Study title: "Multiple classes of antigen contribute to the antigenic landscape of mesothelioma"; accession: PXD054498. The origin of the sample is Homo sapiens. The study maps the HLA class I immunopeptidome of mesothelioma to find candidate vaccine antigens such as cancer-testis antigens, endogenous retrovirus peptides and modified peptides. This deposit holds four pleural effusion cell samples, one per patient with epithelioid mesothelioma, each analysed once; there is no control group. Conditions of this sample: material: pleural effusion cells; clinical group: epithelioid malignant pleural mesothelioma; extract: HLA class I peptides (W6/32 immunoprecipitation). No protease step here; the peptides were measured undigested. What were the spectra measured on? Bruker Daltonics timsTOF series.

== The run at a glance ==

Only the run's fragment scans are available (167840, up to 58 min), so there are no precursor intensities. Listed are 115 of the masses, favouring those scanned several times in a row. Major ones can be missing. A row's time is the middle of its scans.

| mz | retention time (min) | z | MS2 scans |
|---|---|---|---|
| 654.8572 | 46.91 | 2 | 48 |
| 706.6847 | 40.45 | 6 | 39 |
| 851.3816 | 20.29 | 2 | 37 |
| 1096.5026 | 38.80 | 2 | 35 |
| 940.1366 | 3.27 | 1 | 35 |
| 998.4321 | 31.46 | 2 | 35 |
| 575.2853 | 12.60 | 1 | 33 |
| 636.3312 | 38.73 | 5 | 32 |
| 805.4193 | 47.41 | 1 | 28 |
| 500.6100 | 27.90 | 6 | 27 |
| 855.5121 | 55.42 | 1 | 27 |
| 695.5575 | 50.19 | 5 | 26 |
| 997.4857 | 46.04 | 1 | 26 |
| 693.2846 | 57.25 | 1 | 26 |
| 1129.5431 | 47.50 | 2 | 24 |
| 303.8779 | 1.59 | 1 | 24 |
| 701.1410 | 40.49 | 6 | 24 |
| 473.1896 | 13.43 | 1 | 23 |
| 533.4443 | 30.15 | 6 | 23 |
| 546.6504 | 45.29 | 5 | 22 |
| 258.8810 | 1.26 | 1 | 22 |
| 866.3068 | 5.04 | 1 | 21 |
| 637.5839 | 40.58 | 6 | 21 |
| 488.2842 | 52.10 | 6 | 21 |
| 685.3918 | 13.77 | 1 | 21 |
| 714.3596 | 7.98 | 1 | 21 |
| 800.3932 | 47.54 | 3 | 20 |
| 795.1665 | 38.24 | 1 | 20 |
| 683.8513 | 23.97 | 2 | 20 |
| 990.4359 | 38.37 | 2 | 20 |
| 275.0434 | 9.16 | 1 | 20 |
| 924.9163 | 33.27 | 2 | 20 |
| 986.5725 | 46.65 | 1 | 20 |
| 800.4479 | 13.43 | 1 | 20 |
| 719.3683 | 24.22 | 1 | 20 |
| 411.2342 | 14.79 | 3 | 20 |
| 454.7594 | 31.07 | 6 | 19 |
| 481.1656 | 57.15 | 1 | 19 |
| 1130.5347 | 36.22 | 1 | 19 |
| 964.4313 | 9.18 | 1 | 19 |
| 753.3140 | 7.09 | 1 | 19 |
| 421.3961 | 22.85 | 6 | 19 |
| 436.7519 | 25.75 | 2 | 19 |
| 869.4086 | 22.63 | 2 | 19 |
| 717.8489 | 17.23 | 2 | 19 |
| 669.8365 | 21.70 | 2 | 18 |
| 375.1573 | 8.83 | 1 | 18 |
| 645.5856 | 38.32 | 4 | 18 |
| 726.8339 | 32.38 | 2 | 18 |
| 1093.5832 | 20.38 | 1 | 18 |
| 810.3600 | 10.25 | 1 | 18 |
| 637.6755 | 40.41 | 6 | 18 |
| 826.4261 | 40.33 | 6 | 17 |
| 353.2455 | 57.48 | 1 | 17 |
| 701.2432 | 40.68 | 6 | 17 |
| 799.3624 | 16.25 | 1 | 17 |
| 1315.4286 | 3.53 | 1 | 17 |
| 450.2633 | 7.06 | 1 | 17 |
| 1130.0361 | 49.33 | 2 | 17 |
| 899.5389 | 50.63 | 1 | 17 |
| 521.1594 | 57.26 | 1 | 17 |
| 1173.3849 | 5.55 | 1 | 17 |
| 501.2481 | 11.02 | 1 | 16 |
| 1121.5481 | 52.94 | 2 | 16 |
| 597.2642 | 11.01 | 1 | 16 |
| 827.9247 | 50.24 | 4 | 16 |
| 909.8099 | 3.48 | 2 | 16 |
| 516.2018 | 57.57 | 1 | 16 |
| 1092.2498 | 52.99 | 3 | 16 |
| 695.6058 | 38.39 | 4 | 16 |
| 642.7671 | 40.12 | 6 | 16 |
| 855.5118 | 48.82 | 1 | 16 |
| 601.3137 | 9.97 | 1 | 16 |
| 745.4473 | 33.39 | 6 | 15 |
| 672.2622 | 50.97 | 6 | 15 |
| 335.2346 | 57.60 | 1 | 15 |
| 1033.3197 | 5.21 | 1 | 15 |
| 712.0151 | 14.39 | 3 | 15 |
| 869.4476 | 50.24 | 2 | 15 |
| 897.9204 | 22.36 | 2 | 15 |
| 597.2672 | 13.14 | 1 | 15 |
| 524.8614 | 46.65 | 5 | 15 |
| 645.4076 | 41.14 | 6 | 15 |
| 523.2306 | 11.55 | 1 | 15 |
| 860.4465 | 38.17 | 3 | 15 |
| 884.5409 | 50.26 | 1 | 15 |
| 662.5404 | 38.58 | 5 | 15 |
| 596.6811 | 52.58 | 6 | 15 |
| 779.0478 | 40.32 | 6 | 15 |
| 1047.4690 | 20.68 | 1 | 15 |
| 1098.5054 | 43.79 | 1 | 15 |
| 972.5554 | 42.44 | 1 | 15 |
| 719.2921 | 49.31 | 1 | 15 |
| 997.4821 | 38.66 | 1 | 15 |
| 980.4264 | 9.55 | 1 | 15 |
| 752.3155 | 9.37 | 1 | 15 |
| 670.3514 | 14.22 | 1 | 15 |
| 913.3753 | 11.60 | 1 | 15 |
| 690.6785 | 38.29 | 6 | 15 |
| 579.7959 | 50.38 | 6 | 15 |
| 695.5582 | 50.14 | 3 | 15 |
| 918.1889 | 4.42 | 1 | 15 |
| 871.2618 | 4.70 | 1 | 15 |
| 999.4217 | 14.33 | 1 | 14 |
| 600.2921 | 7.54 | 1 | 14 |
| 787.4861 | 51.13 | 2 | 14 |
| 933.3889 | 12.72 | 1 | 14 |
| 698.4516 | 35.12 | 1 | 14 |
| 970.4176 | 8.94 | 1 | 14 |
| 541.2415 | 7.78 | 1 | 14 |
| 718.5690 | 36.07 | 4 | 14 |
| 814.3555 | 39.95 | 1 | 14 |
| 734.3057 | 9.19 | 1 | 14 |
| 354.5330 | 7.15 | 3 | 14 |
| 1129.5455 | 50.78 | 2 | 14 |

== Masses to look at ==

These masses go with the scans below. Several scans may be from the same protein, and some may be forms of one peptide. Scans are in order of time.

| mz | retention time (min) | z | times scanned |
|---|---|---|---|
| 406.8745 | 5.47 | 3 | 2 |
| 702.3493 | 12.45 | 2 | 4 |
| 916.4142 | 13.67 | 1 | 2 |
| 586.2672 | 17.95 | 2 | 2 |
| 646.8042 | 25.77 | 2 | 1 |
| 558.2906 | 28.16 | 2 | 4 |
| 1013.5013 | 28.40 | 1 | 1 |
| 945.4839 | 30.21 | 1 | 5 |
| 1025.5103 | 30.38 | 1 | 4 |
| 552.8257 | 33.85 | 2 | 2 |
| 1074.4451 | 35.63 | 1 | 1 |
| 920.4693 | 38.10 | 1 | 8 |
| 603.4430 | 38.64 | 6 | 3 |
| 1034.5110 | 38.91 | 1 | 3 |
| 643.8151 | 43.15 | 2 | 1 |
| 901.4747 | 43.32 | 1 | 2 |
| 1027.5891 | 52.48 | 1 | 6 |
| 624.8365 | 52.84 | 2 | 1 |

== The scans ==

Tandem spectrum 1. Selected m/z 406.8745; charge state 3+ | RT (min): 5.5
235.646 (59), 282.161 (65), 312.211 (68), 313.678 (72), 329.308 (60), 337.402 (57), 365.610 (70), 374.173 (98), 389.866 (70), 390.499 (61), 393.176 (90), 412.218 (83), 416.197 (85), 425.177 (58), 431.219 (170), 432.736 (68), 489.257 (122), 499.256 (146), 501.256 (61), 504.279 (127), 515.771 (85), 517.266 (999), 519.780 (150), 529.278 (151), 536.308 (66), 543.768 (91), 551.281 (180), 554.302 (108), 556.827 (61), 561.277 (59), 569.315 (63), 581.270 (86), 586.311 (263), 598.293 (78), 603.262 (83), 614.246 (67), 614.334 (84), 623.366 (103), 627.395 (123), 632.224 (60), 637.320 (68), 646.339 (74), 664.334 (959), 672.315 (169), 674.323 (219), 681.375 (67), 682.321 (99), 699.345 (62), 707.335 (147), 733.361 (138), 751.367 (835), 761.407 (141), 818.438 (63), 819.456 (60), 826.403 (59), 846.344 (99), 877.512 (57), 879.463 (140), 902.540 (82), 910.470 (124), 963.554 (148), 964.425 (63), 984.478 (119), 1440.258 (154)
Ion assignments: none
Assignment: no confident match

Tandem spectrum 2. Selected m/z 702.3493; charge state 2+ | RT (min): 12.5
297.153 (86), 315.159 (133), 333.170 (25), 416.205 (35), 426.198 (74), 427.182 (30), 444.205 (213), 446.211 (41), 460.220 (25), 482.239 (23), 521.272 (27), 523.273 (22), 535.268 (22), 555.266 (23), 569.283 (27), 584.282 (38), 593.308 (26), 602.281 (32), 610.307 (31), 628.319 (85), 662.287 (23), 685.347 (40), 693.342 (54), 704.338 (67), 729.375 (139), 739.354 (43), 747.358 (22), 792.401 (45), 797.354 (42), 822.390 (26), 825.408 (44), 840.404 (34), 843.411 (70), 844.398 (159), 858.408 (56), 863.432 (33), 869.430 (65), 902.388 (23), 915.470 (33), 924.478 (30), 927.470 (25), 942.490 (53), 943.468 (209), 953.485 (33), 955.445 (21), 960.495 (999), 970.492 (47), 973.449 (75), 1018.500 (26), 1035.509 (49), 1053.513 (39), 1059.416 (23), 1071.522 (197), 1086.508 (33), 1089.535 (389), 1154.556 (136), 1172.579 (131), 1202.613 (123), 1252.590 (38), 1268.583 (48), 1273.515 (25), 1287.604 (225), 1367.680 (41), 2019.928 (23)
Ion assignments: y9 at 960.495 | y10 at 1089.535 | b4 at 444.205 | y9-NH3 at 943.468 | b10 at 1071.522 | b11-H2O at 1154.556 | b3 at 315.159 | b11 at 1172.579 | y11 at 1202.613 | b3-H2O at 297.153 | internal PAKETT at 628.319 | b4-H2O at 426.198 | b8 at 869.430 | prec-H2O++ at 693.342 | y9-H2O at 942.490 | b12-H2O at 1268.583 | y7 at 792.401 | b10-H2O at 1053.513 | y4-H2O at 416.205 | y8 at 863.432 | b4-NH3 at 427.182 | y3 at 333.170 | y5 at 535.268
Assignment: NSIEPAKETTTNV
Certainty: secure

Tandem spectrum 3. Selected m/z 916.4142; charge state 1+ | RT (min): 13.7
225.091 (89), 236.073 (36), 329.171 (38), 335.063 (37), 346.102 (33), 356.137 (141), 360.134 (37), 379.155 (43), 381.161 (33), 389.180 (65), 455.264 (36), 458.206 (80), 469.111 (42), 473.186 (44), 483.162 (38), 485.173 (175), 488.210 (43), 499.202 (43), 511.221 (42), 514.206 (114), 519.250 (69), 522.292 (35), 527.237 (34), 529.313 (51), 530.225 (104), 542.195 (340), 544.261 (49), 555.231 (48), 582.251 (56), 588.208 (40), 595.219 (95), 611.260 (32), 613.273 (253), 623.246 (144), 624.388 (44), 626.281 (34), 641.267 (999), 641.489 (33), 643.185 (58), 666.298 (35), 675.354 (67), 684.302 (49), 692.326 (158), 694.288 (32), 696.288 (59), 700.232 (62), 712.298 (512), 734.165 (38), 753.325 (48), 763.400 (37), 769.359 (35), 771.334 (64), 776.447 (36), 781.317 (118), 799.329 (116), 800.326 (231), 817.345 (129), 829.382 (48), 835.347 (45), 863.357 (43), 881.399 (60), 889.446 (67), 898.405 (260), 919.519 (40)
Ion assignments: b6 at 641.267 | b7 at 712.298 | b5 at 542.195 | prec-H2O at 898.405 | a6 at 613.273 | b4 at 485.173 | y7 at 692.326 | b6-H2O at 623.246 | b3 at 356.137 | b8-H2O at 781.317 | b8 at 799.329 | a5 at 514.206 | b2 at 225.091 | a8 at 771.334 | a7 at 684.302 | y8 at 829.382 | b7-H2O at 694.288
Assignment: SHMEGVASV
Certainty: secure

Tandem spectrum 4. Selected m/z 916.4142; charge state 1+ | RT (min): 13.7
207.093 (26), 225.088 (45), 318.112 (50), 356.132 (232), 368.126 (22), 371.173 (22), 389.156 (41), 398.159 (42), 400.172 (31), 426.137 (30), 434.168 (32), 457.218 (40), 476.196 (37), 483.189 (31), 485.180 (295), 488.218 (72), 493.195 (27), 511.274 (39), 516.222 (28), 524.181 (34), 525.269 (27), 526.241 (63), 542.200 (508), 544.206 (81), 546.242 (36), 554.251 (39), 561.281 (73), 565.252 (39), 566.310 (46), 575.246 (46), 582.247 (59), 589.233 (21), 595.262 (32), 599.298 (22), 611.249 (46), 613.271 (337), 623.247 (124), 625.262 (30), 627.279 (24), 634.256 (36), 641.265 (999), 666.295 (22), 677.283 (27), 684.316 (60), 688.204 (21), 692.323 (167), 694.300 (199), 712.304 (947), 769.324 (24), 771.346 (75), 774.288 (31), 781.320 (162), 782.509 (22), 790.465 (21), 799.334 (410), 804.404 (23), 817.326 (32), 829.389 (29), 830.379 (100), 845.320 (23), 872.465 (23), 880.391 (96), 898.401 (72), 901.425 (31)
The same precursor as scan 3 and at about the same time. The peaks in common include that scan's b3, b4, b5, b6, b7, b8, y7 and y8.
Ion assignments: b6 at 641.265 | b7 at 712.304 | b5 at 542.200 | b8 at 799.334 | a6 at 613.271 | b4 at 485.180 | b3 at 356.132 | b7-H2O at 694.300 | y7 at 692.323 | b8-H2O at 781.320 | b6-H2O at 623.247 | a8 at 771.346 | y6 at 561.281 | prec-H2O at 898.401 | a7 at 684.316 | internal MEG at 318.112 | b5-H2O at 524.181 | y8 at 829.389
Assignment: SHMEGVASV
Certainty: secure

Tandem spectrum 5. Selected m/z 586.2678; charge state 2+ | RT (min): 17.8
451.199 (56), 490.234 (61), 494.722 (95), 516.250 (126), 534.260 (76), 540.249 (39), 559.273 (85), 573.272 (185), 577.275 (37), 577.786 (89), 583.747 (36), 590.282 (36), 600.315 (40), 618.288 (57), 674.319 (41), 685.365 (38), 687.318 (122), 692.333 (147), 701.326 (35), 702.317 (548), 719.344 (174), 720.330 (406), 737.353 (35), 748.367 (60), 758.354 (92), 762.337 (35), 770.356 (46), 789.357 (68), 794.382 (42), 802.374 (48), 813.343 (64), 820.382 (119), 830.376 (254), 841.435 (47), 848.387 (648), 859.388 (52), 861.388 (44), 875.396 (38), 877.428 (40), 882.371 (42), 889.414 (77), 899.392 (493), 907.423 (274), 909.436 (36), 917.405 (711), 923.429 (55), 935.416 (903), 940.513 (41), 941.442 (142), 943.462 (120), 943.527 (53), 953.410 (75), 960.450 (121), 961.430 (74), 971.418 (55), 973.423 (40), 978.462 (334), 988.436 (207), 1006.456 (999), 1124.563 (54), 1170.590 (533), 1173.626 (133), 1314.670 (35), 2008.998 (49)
Ion assignments: b9 at 1006.456 | b8 at 935.416 | b8-H2O at 917.405 | b7 at 848.387 | b6-H2O at 702.317 | b6 at 720.330 | a9 at 978.462 | a8 at 907.423 | b7-H2O at 830.376 | b9-H2O at 988.436 | b5-H2O at 573.272 | a6 at 692.333 | y8 at 941.442 | b4-H2O at 516.250 | a7 at 820.382 | b9-H2O++ at 494.722 | b4 at 534.260 | internal FRGE at 490.234 | y8-H2O at 923.429 | y7 at 794.382 | prec-H2O++ at 577.275
Assignment: ETFRGEQSAF
Certainty: secure

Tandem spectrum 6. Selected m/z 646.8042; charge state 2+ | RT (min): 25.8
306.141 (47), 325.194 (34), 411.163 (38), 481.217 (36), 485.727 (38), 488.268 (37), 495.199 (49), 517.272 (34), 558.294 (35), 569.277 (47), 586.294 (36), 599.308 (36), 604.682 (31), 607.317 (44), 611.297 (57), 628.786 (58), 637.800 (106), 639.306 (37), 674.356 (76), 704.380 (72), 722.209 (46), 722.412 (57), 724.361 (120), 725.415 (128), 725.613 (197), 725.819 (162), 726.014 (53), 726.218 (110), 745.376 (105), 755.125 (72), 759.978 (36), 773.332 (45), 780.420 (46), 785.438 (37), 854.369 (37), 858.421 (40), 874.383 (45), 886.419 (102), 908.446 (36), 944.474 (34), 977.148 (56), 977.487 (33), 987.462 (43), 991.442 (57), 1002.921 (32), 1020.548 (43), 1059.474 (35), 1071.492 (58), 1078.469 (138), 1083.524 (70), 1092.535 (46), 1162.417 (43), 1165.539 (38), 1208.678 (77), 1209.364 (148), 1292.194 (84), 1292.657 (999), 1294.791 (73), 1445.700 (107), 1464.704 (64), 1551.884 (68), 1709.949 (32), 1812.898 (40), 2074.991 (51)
Ion assignments: y8 at 1078.469 | prec-H2O++ at 637.800 | b7 at 886.419 | y7 at 991.442 | y2 at 306.141 | b8 at 987.462 | a7 at 858.421 | y6 at 854.369 | b5 at 586.294 | a5 at 558.294
Assignment: TISHFHYTTW
Certainty: probable

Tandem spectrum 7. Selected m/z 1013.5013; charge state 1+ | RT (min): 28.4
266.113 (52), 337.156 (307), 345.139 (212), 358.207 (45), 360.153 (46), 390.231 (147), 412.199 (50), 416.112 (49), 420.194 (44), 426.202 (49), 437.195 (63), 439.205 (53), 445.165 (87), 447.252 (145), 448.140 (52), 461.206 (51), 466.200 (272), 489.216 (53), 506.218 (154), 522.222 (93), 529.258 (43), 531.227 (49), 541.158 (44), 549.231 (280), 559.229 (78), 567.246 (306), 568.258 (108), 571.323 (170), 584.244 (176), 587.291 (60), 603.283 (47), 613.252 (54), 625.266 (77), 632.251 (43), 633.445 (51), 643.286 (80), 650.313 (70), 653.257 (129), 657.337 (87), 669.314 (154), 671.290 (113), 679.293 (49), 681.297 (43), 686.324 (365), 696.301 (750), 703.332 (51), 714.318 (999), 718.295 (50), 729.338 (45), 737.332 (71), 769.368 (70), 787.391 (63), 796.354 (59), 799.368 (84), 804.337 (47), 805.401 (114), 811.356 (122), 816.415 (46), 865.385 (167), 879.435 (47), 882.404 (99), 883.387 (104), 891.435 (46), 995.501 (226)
Ion assignments: b6 at 714.318 | b6-H2O at 696.301 | a6 at 686.324 | b3 at 337.156 | b5 at 567.246 | b5-H2O at 549.231 | b4 at 466.200 | prec-H2O at 995.501 | b8-NH3 at 865.385 | internal QETF at 506.218 | y4 at 447.252 | b7 at 811.356 | y7 at 805.401 | b5 isotope at 568.258 | b8 at 882.404 | y7-H2O at 787.391
Assignment: AHQETFPAL
Certainty: secure

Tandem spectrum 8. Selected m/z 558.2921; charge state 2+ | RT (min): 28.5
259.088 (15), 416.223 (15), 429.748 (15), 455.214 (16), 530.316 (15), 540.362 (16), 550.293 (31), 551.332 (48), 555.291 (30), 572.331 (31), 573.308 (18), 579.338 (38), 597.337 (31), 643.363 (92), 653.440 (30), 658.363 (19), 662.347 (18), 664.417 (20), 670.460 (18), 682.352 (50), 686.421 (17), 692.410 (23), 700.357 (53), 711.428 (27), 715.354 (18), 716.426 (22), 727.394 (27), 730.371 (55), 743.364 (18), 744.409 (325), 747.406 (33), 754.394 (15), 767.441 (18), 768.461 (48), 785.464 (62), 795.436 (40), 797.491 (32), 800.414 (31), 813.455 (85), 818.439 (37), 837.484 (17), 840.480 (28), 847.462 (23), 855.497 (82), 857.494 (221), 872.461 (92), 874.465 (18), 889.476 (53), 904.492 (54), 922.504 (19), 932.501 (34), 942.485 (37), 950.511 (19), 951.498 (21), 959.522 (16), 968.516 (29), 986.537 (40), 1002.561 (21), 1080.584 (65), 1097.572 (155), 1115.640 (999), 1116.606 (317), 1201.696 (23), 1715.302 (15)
Ion assignments: y6 at 744.409 | y7 at 857.494 | y5 at 643.363 | b7 at 813.455 | b6 at 700.357 | b6-H2O at 682.352 | b7-H2O at 795.436 | y8 at 986.537 | b8-H2O at 932.501 | y4 at 572.331 | y4-NH3 at 555.291 | y8-H2O at 968.516 | y7-NH3 at 840.480 | y6-NH3 at 727.394 | b8 at 950.511 | a8 at 922.504 | b4-H2O at 455.214 | b2 at 259.088 | y3 at 416.223
Assignment: EEITARLHF
Certainty: secure

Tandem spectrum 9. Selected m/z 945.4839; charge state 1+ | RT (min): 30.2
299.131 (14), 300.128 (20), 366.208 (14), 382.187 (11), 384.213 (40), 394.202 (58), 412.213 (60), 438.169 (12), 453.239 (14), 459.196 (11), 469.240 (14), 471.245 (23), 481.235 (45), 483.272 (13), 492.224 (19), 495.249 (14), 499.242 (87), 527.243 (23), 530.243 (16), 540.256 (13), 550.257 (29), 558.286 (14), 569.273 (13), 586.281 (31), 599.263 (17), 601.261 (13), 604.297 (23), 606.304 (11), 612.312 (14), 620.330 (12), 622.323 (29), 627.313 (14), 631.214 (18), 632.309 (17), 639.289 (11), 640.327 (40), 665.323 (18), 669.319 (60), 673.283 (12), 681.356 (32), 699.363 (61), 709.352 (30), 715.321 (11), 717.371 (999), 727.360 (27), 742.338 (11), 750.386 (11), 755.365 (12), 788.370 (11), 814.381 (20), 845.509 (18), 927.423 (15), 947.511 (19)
Ion assignments: y8 at 717.371 | a6 at 499.242 | y8-H2O at 699.363 | internal PGGSL at 412.213 | b7 at 640.327 | b8-H2O at 709.352 | b7-H2O at 622.323 | b8 at 727.360 | b6 at 527.243 | b9 at 814.381 | internal PGGS at 299.131 | y7 at 620.330
Assignment: EVPGGSLSSL
Certainty: secure

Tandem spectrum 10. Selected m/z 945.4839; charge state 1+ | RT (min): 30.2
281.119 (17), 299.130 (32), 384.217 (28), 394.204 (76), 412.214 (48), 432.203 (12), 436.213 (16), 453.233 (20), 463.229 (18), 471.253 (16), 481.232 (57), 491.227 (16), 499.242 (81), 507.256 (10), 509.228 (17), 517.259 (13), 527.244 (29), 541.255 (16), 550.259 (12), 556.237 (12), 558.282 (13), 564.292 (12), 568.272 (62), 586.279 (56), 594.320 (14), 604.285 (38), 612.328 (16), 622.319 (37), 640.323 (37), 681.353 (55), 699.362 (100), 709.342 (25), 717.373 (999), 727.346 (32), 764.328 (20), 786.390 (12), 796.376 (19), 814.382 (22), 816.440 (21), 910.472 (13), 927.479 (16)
Same precursor as scan 9 and at about the same time. Recurring here: scan 9's b6, b7, b8, b9 and y8.
Ion assignments: y8 at 717.373 | y8-H2O at 699.362 | a6 at 499.242 | internal PGGSL at 412.214 | b7-H2O at 622.319 | b7 at 640.323 | b8 at 727.346 | internal PGGS at 299.130 | b6 at 527.244 | b8-H2O at 709.342 | b9 at 814.382 | y9 at 816.440 | b9-H2O at 796.376 | b6-H2O at 509.228 | prec-H2O at 927.479 | a7 at 612.328 | a9 at 786.390
Assignment: EVPGGSLSSL
Certainty: secure

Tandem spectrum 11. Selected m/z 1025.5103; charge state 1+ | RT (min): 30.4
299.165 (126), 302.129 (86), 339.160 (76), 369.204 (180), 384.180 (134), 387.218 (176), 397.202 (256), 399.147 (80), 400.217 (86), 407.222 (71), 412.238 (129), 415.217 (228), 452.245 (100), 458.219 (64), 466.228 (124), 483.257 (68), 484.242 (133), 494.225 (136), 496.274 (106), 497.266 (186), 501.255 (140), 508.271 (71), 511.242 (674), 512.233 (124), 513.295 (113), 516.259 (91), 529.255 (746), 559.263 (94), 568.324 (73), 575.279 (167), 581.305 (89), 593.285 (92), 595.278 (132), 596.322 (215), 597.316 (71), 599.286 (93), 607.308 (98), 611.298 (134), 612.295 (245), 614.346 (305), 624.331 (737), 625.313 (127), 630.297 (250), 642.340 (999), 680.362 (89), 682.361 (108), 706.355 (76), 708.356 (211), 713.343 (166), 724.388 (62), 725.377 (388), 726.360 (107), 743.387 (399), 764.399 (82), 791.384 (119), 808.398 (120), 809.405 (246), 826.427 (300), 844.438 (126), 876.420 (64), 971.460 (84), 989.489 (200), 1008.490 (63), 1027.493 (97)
Ion assignments: b6 at 642.340 | b5 at 529.255 | b6-H2O at 624.331 | b5-H2O at 511.242 | b7 at 743.387 | b7-H2O at 725.377 | a6 at 614.346 | b8-H2O at 826.427 | b4-H2O at 397.202 | b4 at 415.217 | y4 at 497.266 | a4 at 387.218 | y5 at 611.298 | y3 at 384.180 | b6-NH3 at 625.313 | internal AIN at 299.165 | b8 at 844.438 | b5-NH3 at 512.233 | b7-NH3 at 726.360 | y5-H2O at 593.285 | b3 at 302.129 | internal TAIN at 400.217 | y6-H2O at 706.355 | prec-NH3 at 1008.490 | y6 at 724.388
Assignment: ETAINITTY
Certainty: secure

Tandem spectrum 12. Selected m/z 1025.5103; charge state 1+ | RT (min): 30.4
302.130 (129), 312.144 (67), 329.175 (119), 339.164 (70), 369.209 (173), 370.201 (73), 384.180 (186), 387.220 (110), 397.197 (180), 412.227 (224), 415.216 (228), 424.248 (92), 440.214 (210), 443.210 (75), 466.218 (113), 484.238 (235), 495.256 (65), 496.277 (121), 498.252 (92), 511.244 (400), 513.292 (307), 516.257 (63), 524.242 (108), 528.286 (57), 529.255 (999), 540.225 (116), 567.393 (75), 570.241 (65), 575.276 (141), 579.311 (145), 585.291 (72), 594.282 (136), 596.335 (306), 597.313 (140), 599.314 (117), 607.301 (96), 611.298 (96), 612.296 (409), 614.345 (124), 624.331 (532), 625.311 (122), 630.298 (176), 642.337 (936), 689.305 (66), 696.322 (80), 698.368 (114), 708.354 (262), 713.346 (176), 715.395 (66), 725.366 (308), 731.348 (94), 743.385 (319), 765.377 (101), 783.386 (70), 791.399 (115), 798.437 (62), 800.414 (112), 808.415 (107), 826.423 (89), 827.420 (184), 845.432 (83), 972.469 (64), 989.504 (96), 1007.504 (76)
Same precursor as scan 11 and at about the same time. Shared peaks include scan 11's b3, b4, b5, b6, b7 and y5.
Ion assignments: b5 at 529.255 | b6 at 642.337 | b6-H2O at 624.331 | b5-H2O at 511.244 | b7 at 743.385 | b7-H2O at 725.366 | b4 at 415.216 | b4-H2O at 397.197 | b3 at 302.130 | a6 at 614.345 | b6-NH3 at 625.311 | internal NIT at 329.175 | a4 at 387.220 | y5 at 611.298 | b8-H2O at 826.423 | prec-H2O at 1007.504 | a7 at 715.395
Assignment: ETAINITTY
Certainty: secure

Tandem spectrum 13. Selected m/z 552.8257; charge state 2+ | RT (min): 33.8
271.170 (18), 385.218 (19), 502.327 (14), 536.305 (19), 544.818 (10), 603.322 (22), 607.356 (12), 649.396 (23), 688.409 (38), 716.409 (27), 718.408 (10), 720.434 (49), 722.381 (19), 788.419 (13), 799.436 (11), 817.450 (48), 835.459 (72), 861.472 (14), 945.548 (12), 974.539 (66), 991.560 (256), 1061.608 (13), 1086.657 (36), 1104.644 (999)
Ion assignments: prec at 1104.644 | y8 at 991.560 | y7 at 835.459 | y8-NH3 at 974.539 | y6 at 720.434 | b7 at 817.450 | a6 at 688.409 | b6 at 716.409 | y5 at 649.396 | b5 at 603.322 | b3 at 385.218 | y2-NH3 at 271.170 | y4 at 502.327 | b7-H2O at 799.436
Assignment: IRDAFLTRL
Certainty: secure

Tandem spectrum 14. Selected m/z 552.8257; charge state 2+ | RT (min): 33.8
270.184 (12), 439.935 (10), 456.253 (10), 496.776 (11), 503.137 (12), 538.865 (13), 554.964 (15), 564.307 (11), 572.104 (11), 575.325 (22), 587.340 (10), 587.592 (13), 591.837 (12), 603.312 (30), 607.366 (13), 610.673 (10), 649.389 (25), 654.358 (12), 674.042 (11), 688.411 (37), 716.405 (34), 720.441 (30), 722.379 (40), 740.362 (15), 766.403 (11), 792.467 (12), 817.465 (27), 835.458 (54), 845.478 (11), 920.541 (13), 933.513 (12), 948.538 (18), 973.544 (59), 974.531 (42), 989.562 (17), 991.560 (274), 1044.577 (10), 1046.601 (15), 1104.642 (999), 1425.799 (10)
Same precursor as scan 13 and at about the same time. The peaks in common include scan 13's b5, b6, b7, y5, y6, y7 and y8.
Ion assignments: prec at 1104.642 | y8 at 991.560 | b8 at 973.544 | y7 at 835.458 | y8-NH3 at 974.531 | a6 at 688.411 | b6 at 716.405 | y6 at 720.441 | b5 at 603.312 | b7 at 817.465 | y5 at 649.389 | a5 at 575.325 | b2 at 270.184 | b4 at 456.253
Assignment: IRDAFLTRL
Certainty: secure

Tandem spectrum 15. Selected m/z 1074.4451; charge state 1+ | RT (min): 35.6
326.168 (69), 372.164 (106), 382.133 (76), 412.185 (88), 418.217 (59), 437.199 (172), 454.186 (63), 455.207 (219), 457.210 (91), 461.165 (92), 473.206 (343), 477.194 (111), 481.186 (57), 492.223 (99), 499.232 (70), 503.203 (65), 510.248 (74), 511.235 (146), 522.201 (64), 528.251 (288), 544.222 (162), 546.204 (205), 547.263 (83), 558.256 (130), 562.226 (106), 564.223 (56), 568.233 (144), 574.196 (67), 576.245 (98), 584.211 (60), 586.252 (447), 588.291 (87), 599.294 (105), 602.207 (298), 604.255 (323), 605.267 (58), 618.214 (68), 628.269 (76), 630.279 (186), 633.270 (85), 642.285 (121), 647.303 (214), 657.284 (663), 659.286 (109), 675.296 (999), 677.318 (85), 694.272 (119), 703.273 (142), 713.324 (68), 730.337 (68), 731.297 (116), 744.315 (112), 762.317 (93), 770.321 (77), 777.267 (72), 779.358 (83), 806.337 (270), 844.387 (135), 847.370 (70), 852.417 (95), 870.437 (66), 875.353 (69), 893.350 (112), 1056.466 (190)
Ion assignments: b6 at 675.296 | b6-H2O at 657.284 | b5-H2O at 586.252 | b4 at 473.206 | b5 at 604.255 | y5 at 602.207 | b7 at 806.337 | b4-H2O at 455.207 | a6 at 647.303 | prec-H2O at 1056.466 | y6 at 703.273 | b8 at 893.350 | b3 at 372.164 | y3-H2O at 382.133 | b8-H2O at 875.353 | y5-H2O at 584.211 | b5 isotope at 605.267
Assignment: EELTMAMSY
Certainty: secure

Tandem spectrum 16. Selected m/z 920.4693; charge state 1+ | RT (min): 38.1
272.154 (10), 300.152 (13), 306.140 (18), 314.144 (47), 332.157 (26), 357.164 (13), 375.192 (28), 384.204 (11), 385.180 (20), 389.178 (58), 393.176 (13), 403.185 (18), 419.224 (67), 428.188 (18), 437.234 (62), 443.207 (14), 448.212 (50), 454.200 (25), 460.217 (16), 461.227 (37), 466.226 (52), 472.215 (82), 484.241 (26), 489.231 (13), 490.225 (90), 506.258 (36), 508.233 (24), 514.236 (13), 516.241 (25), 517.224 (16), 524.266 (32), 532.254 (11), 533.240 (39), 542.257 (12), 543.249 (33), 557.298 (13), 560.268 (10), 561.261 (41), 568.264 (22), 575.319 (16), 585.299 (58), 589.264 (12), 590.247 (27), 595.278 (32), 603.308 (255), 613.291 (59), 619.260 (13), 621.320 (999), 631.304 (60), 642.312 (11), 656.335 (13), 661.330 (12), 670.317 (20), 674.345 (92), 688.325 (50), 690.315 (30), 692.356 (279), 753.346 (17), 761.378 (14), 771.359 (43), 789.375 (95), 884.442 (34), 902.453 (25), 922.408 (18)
Ion assignments: y6 at 621.320 | y7 at 692.356 | y6-H2O at 603.308 | b8 at 789.375 | y7-H2O at 674.345 | internal PSFGT at 490.225 | y4-H2O at 419.224 | y4 at 437.234 | b6 at 631.304 | b6-H2O at 613.291 | internal PSFG at 389.178 | b5-H2O at 466.226 | b7 at 688.325 | internal PSF-H2O at 314.144 | b8-H2O at 771.359 | y5-H2O at 506.258 | y5 at 524.266 | b5 at 484.241 | internal PSF at 332.157 | prec-H2O at 902.453 | b7-H2O at 670.317 | internal FGT at 306.140 | a8 at 761.378 | internal SFGT at 393.176 | b3 at 300.152 | a3 at 272.154
Assignment: EVAPSFGTL
Certainty: secure

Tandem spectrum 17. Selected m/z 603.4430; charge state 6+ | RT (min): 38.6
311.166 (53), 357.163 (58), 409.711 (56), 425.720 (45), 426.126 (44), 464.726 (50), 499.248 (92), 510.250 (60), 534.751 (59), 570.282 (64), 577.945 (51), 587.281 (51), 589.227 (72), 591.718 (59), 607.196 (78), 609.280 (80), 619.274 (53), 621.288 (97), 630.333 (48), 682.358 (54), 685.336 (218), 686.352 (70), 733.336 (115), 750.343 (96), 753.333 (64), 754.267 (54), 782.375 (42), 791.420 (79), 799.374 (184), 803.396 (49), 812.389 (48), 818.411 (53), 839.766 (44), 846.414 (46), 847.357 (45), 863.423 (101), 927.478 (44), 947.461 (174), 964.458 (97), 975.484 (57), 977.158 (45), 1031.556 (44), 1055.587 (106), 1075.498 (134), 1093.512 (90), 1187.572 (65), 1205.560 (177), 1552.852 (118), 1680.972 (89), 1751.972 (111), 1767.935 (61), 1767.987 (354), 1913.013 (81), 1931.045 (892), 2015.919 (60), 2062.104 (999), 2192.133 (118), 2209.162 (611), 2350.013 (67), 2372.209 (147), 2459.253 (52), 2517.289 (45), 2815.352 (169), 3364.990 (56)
Ion assignments: none
Assignment: unknown

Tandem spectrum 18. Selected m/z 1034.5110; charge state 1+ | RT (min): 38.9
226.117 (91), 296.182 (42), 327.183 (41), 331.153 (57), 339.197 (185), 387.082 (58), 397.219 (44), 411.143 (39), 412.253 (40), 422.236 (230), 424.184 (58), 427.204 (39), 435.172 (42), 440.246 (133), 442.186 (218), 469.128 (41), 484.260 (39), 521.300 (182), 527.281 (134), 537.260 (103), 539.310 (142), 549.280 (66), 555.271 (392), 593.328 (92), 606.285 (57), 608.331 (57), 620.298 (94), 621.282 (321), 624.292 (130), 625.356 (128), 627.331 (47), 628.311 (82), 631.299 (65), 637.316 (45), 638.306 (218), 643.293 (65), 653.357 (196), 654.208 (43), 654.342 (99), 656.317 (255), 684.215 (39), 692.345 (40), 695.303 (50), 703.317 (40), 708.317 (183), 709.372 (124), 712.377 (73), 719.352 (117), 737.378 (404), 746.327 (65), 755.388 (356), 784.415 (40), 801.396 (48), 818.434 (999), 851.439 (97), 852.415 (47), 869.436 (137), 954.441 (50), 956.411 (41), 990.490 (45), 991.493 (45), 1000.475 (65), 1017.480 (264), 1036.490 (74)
Ion assignments: y7 at 818.434 | b7-H2O at 737.378 | b5 at 555.271 | b7 at 755.388 | prec-NH3 at 1017.480 | b6 at 656.317 | b6-H2O at 638.306 | b4 at 442.186 | internal PQITVN at 653.357 | internal PQI at 339.197 | internal PQITV at 539.310 | b8 at 869.436 | a5 at 527.281 | internal PQIT at 440.246 | b5-H2O at 537.260 | b8-H2O at 851.439 | y5 at 593.328 | internal PQ at 226.117 | b4-H2O at 424.184 | y7-NH3 at 801.396 | b8-NH3 at 852.415
Assignment: SEPQITVNF
Certainty: secure

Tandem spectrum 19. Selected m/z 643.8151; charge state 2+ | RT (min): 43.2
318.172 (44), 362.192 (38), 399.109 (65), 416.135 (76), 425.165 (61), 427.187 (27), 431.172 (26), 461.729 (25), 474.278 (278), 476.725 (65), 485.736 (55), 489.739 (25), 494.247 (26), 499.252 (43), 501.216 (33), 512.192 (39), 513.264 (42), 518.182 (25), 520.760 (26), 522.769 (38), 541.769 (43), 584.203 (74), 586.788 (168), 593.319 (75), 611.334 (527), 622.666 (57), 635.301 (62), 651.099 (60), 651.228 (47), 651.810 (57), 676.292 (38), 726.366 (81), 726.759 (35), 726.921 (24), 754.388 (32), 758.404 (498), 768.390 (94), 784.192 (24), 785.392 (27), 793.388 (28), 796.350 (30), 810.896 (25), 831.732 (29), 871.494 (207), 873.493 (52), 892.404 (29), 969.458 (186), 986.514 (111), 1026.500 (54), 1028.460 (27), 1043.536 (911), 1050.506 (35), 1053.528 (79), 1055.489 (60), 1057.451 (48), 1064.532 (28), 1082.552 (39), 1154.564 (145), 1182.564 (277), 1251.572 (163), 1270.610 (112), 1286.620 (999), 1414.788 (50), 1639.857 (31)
Ion assignments: prec at 1286.620 | y8 at 1043.536 | y4 at 611.334 | y5 at 758.404 | y3 at 474.278 | y6 at 871.494 | b8 at 969.458 | y9++ at 586.788 | y9-H2O at 1154.564 | y7 at 986.514 | b4 at 416.135 | y4-H2O at 593.319 | b4-NH3 at 399.109 | b8-NH3++ at 476.725 | prec-NH3++ at 635.301 | y8-NH3 at 1026.500 | y2 at 318.172 | b9++ at 541.769 | y8-H2O++ at 513.264 | b9 at 1082.552 | b5-NH3 at 512.192 | b6 at 676.292 | b9-H2O at 1064.532
Assignment: NEGDLFHRLW
Certainty: secure

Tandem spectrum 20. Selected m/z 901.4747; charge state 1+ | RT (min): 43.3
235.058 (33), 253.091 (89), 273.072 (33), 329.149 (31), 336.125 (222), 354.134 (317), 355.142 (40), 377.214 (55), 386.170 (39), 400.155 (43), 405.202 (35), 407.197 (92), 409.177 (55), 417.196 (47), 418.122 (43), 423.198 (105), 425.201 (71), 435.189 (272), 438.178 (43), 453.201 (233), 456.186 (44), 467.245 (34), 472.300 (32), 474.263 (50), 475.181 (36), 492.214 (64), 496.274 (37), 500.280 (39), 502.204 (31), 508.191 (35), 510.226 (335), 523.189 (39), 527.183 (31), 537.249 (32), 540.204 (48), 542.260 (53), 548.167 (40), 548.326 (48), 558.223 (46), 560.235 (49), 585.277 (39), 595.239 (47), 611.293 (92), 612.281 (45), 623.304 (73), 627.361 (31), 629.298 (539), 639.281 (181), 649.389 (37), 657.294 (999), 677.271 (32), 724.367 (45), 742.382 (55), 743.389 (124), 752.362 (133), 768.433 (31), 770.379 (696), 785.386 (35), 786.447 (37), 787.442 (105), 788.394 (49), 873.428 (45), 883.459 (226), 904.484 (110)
Ion assignments: b6 at 657.294 | b7 at 770.379 | a6 at 629.298 | b5 at 510.226 | b3 at 354.134 | b4-H2O at 435.189 | b4 at 453.201 | prec-H2O at 883.459 | b6-H2O at 639.281 | b7-H2O at 752.362 | b2 at 253.091 | b5-H2O at 492.214 | a7 at 742.382 | b3 isotope at 355.142 | y7 at 786.447 | y6 at 649.389 | y7-H2O at 768.433
Assignment: DHTVGFIL
Certainty: secure

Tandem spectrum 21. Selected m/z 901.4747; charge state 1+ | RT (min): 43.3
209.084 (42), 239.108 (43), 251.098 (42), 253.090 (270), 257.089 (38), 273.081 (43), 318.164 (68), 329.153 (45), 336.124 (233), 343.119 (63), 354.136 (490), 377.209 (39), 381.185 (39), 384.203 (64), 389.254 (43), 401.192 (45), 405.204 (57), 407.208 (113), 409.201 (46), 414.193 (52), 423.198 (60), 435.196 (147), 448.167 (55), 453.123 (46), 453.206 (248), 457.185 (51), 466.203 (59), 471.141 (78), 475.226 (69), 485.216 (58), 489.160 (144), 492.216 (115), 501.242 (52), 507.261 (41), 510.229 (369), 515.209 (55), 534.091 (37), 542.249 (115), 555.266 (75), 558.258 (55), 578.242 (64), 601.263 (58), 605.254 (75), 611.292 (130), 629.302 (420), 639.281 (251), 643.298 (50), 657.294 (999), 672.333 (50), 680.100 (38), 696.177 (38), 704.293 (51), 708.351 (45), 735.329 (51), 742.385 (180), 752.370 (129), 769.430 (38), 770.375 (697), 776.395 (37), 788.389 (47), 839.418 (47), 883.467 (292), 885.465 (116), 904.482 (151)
The same precursor as scan 20 and at about the same time. Recurring here: that scan's b2, b3, b4, b5, b6 and b7.
Ion assignments: b6 at 657.294 | b7 at 770.375 | b3 at 354.136 | a6 at 629.302 | b5 at 510.229 | prec-H2O at 883.467 | b2 at 253.090 | b6-H2O at 639.281 | b4 at 453.206 | a7 at 742.385 | b4-H2O at 435.196 | b7-H2O at 752.370 | b5-H2O at 492.216 | internal TVGF at 405.204 | internal HT at 239.108
Assignment: DHTVGFIL
Certainty: secure

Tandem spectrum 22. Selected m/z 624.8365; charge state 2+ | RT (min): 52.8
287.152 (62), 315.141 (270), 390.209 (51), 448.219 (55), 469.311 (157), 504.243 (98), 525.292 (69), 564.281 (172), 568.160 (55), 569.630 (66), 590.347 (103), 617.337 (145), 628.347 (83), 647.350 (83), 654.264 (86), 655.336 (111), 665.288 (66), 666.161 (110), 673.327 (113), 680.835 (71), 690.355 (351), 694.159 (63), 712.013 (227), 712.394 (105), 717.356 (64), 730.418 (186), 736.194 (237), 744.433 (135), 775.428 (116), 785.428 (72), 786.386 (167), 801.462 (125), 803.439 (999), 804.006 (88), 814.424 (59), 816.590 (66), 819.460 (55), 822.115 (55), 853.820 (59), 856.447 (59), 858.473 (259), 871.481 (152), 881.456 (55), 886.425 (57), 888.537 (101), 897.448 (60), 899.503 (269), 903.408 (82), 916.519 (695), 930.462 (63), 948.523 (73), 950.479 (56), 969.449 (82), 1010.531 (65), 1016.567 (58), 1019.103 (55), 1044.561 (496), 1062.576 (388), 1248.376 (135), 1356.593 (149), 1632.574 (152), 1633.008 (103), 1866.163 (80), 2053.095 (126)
Ion assignments: b7 at 803.439 | b8 at 916.519 | b9 at 1044.561 | y8 at 1062.576 | b6 at 690.355 | y2-H2O at 315.141 | b8-NH3 at 899.503 | internal KNIL at 469.311 | y6 at 801.462 | b6-NH3 at 673.327 | a8 at 888.537 | y7 at 948.523 | b7-H2O at 785.428 | b4 at 448.219 | internal NFK at 390.209
Assignment: SVNFKNILQW
Certainty: secure

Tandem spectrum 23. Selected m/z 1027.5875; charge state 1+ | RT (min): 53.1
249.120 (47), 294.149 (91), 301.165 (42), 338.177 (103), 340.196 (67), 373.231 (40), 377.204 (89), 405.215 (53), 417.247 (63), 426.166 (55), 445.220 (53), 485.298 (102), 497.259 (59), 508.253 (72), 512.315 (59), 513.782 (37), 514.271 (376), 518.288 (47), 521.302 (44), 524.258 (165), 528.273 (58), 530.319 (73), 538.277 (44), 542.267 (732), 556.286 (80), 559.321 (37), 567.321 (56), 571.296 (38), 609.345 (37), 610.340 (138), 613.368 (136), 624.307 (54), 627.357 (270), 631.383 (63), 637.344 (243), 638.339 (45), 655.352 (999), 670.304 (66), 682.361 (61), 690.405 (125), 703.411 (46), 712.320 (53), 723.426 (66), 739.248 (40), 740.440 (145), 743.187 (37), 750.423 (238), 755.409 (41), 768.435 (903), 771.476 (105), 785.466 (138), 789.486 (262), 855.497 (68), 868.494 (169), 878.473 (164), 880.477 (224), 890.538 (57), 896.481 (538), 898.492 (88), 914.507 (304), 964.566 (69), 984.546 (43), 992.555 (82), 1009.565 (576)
Ion assignments: b6 at 655.352 | b7 at 768.435 | b5 at 542.267 | prec-H2O at 1009.565 | b8 at 896.481 | a5 at 514.271 | a6 at 627.357 | y7 at 789.486 | b6-H2O at 637.344 | b7-H2O at 750.423 | a8 at 868.494 | b5-H2O at 524.258 | b8-H2O at 878.473 | a7 at 740.440 | y6 at 690.405 | b3 at 338.177 | b4-H2O at 377.204 | internal VGFI at 417.247 | y8 at 890.538 | internal TVGF at 405.215 | b6-H2O isotope at 638.339 | y3 at 373.231
Assignment: HTVGFILQL
Certainty: secure

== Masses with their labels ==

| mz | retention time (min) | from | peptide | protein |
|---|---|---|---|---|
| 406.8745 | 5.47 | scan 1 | unknown | - |
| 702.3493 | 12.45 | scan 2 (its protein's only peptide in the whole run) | NSIEPAKETTTNV | SLC2A14 (or a close relative) (rests on one peptide) |
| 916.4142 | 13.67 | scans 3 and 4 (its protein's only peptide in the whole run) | SHMEGVASV | MAP1B (rests on one peptide) |
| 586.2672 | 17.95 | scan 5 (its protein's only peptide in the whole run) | ETFRGEQSAF | TRAPPC14 (rests on one peptide) |
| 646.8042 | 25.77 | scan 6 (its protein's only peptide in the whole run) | TISHFHYTTW | PTPN2 (rests on one peptide) |
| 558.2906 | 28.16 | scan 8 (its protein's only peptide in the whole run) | EEITARLHF | PANK4 (rests on one peptide) |
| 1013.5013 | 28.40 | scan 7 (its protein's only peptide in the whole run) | AHQETFPAL | RARA (rests on one peptide) |
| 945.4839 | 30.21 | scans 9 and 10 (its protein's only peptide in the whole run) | EVPGGSLSSL | MAP3K6 (rests on one peptide) |
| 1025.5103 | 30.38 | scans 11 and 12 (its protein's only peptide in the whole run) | ETAINITTY | FSTL1 (rests on one peptide) |
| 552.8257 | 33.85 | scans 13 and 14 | IRDAFLTRL | NUP188 |
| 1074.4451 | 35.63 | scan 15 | EELTMAMSY | SQSTM1 |
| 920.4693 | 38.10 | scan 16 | EVAPSFGTL | NUP188 |
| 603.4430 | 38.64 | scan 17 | unknown | - |
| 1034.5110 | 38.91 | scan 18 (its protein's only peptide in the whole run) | SEPQITVNF | SLAMF9 (rests on one peptide) |
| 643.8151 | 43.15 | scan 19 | NEGDLFHRLW | DOCK4 |
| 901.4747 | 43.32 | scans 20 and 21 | DHTVGFIL | NUP188 |
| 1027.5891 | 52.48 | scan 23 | HTVGFILQL | NUP188 |
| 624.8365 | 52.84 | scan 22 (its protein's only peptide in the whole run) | SVNFKNILQW | IL10RB (rests on one peptide) |

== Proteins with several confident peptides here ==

- Scans 13, 14, 16, 20, 21 and 23: 4 peptides of Nucleoporin NUP188 (NUP188, Q5SRE5). These scans cover residues 897-905, 1450-1459 and 1602-1610 of its 1749 residues.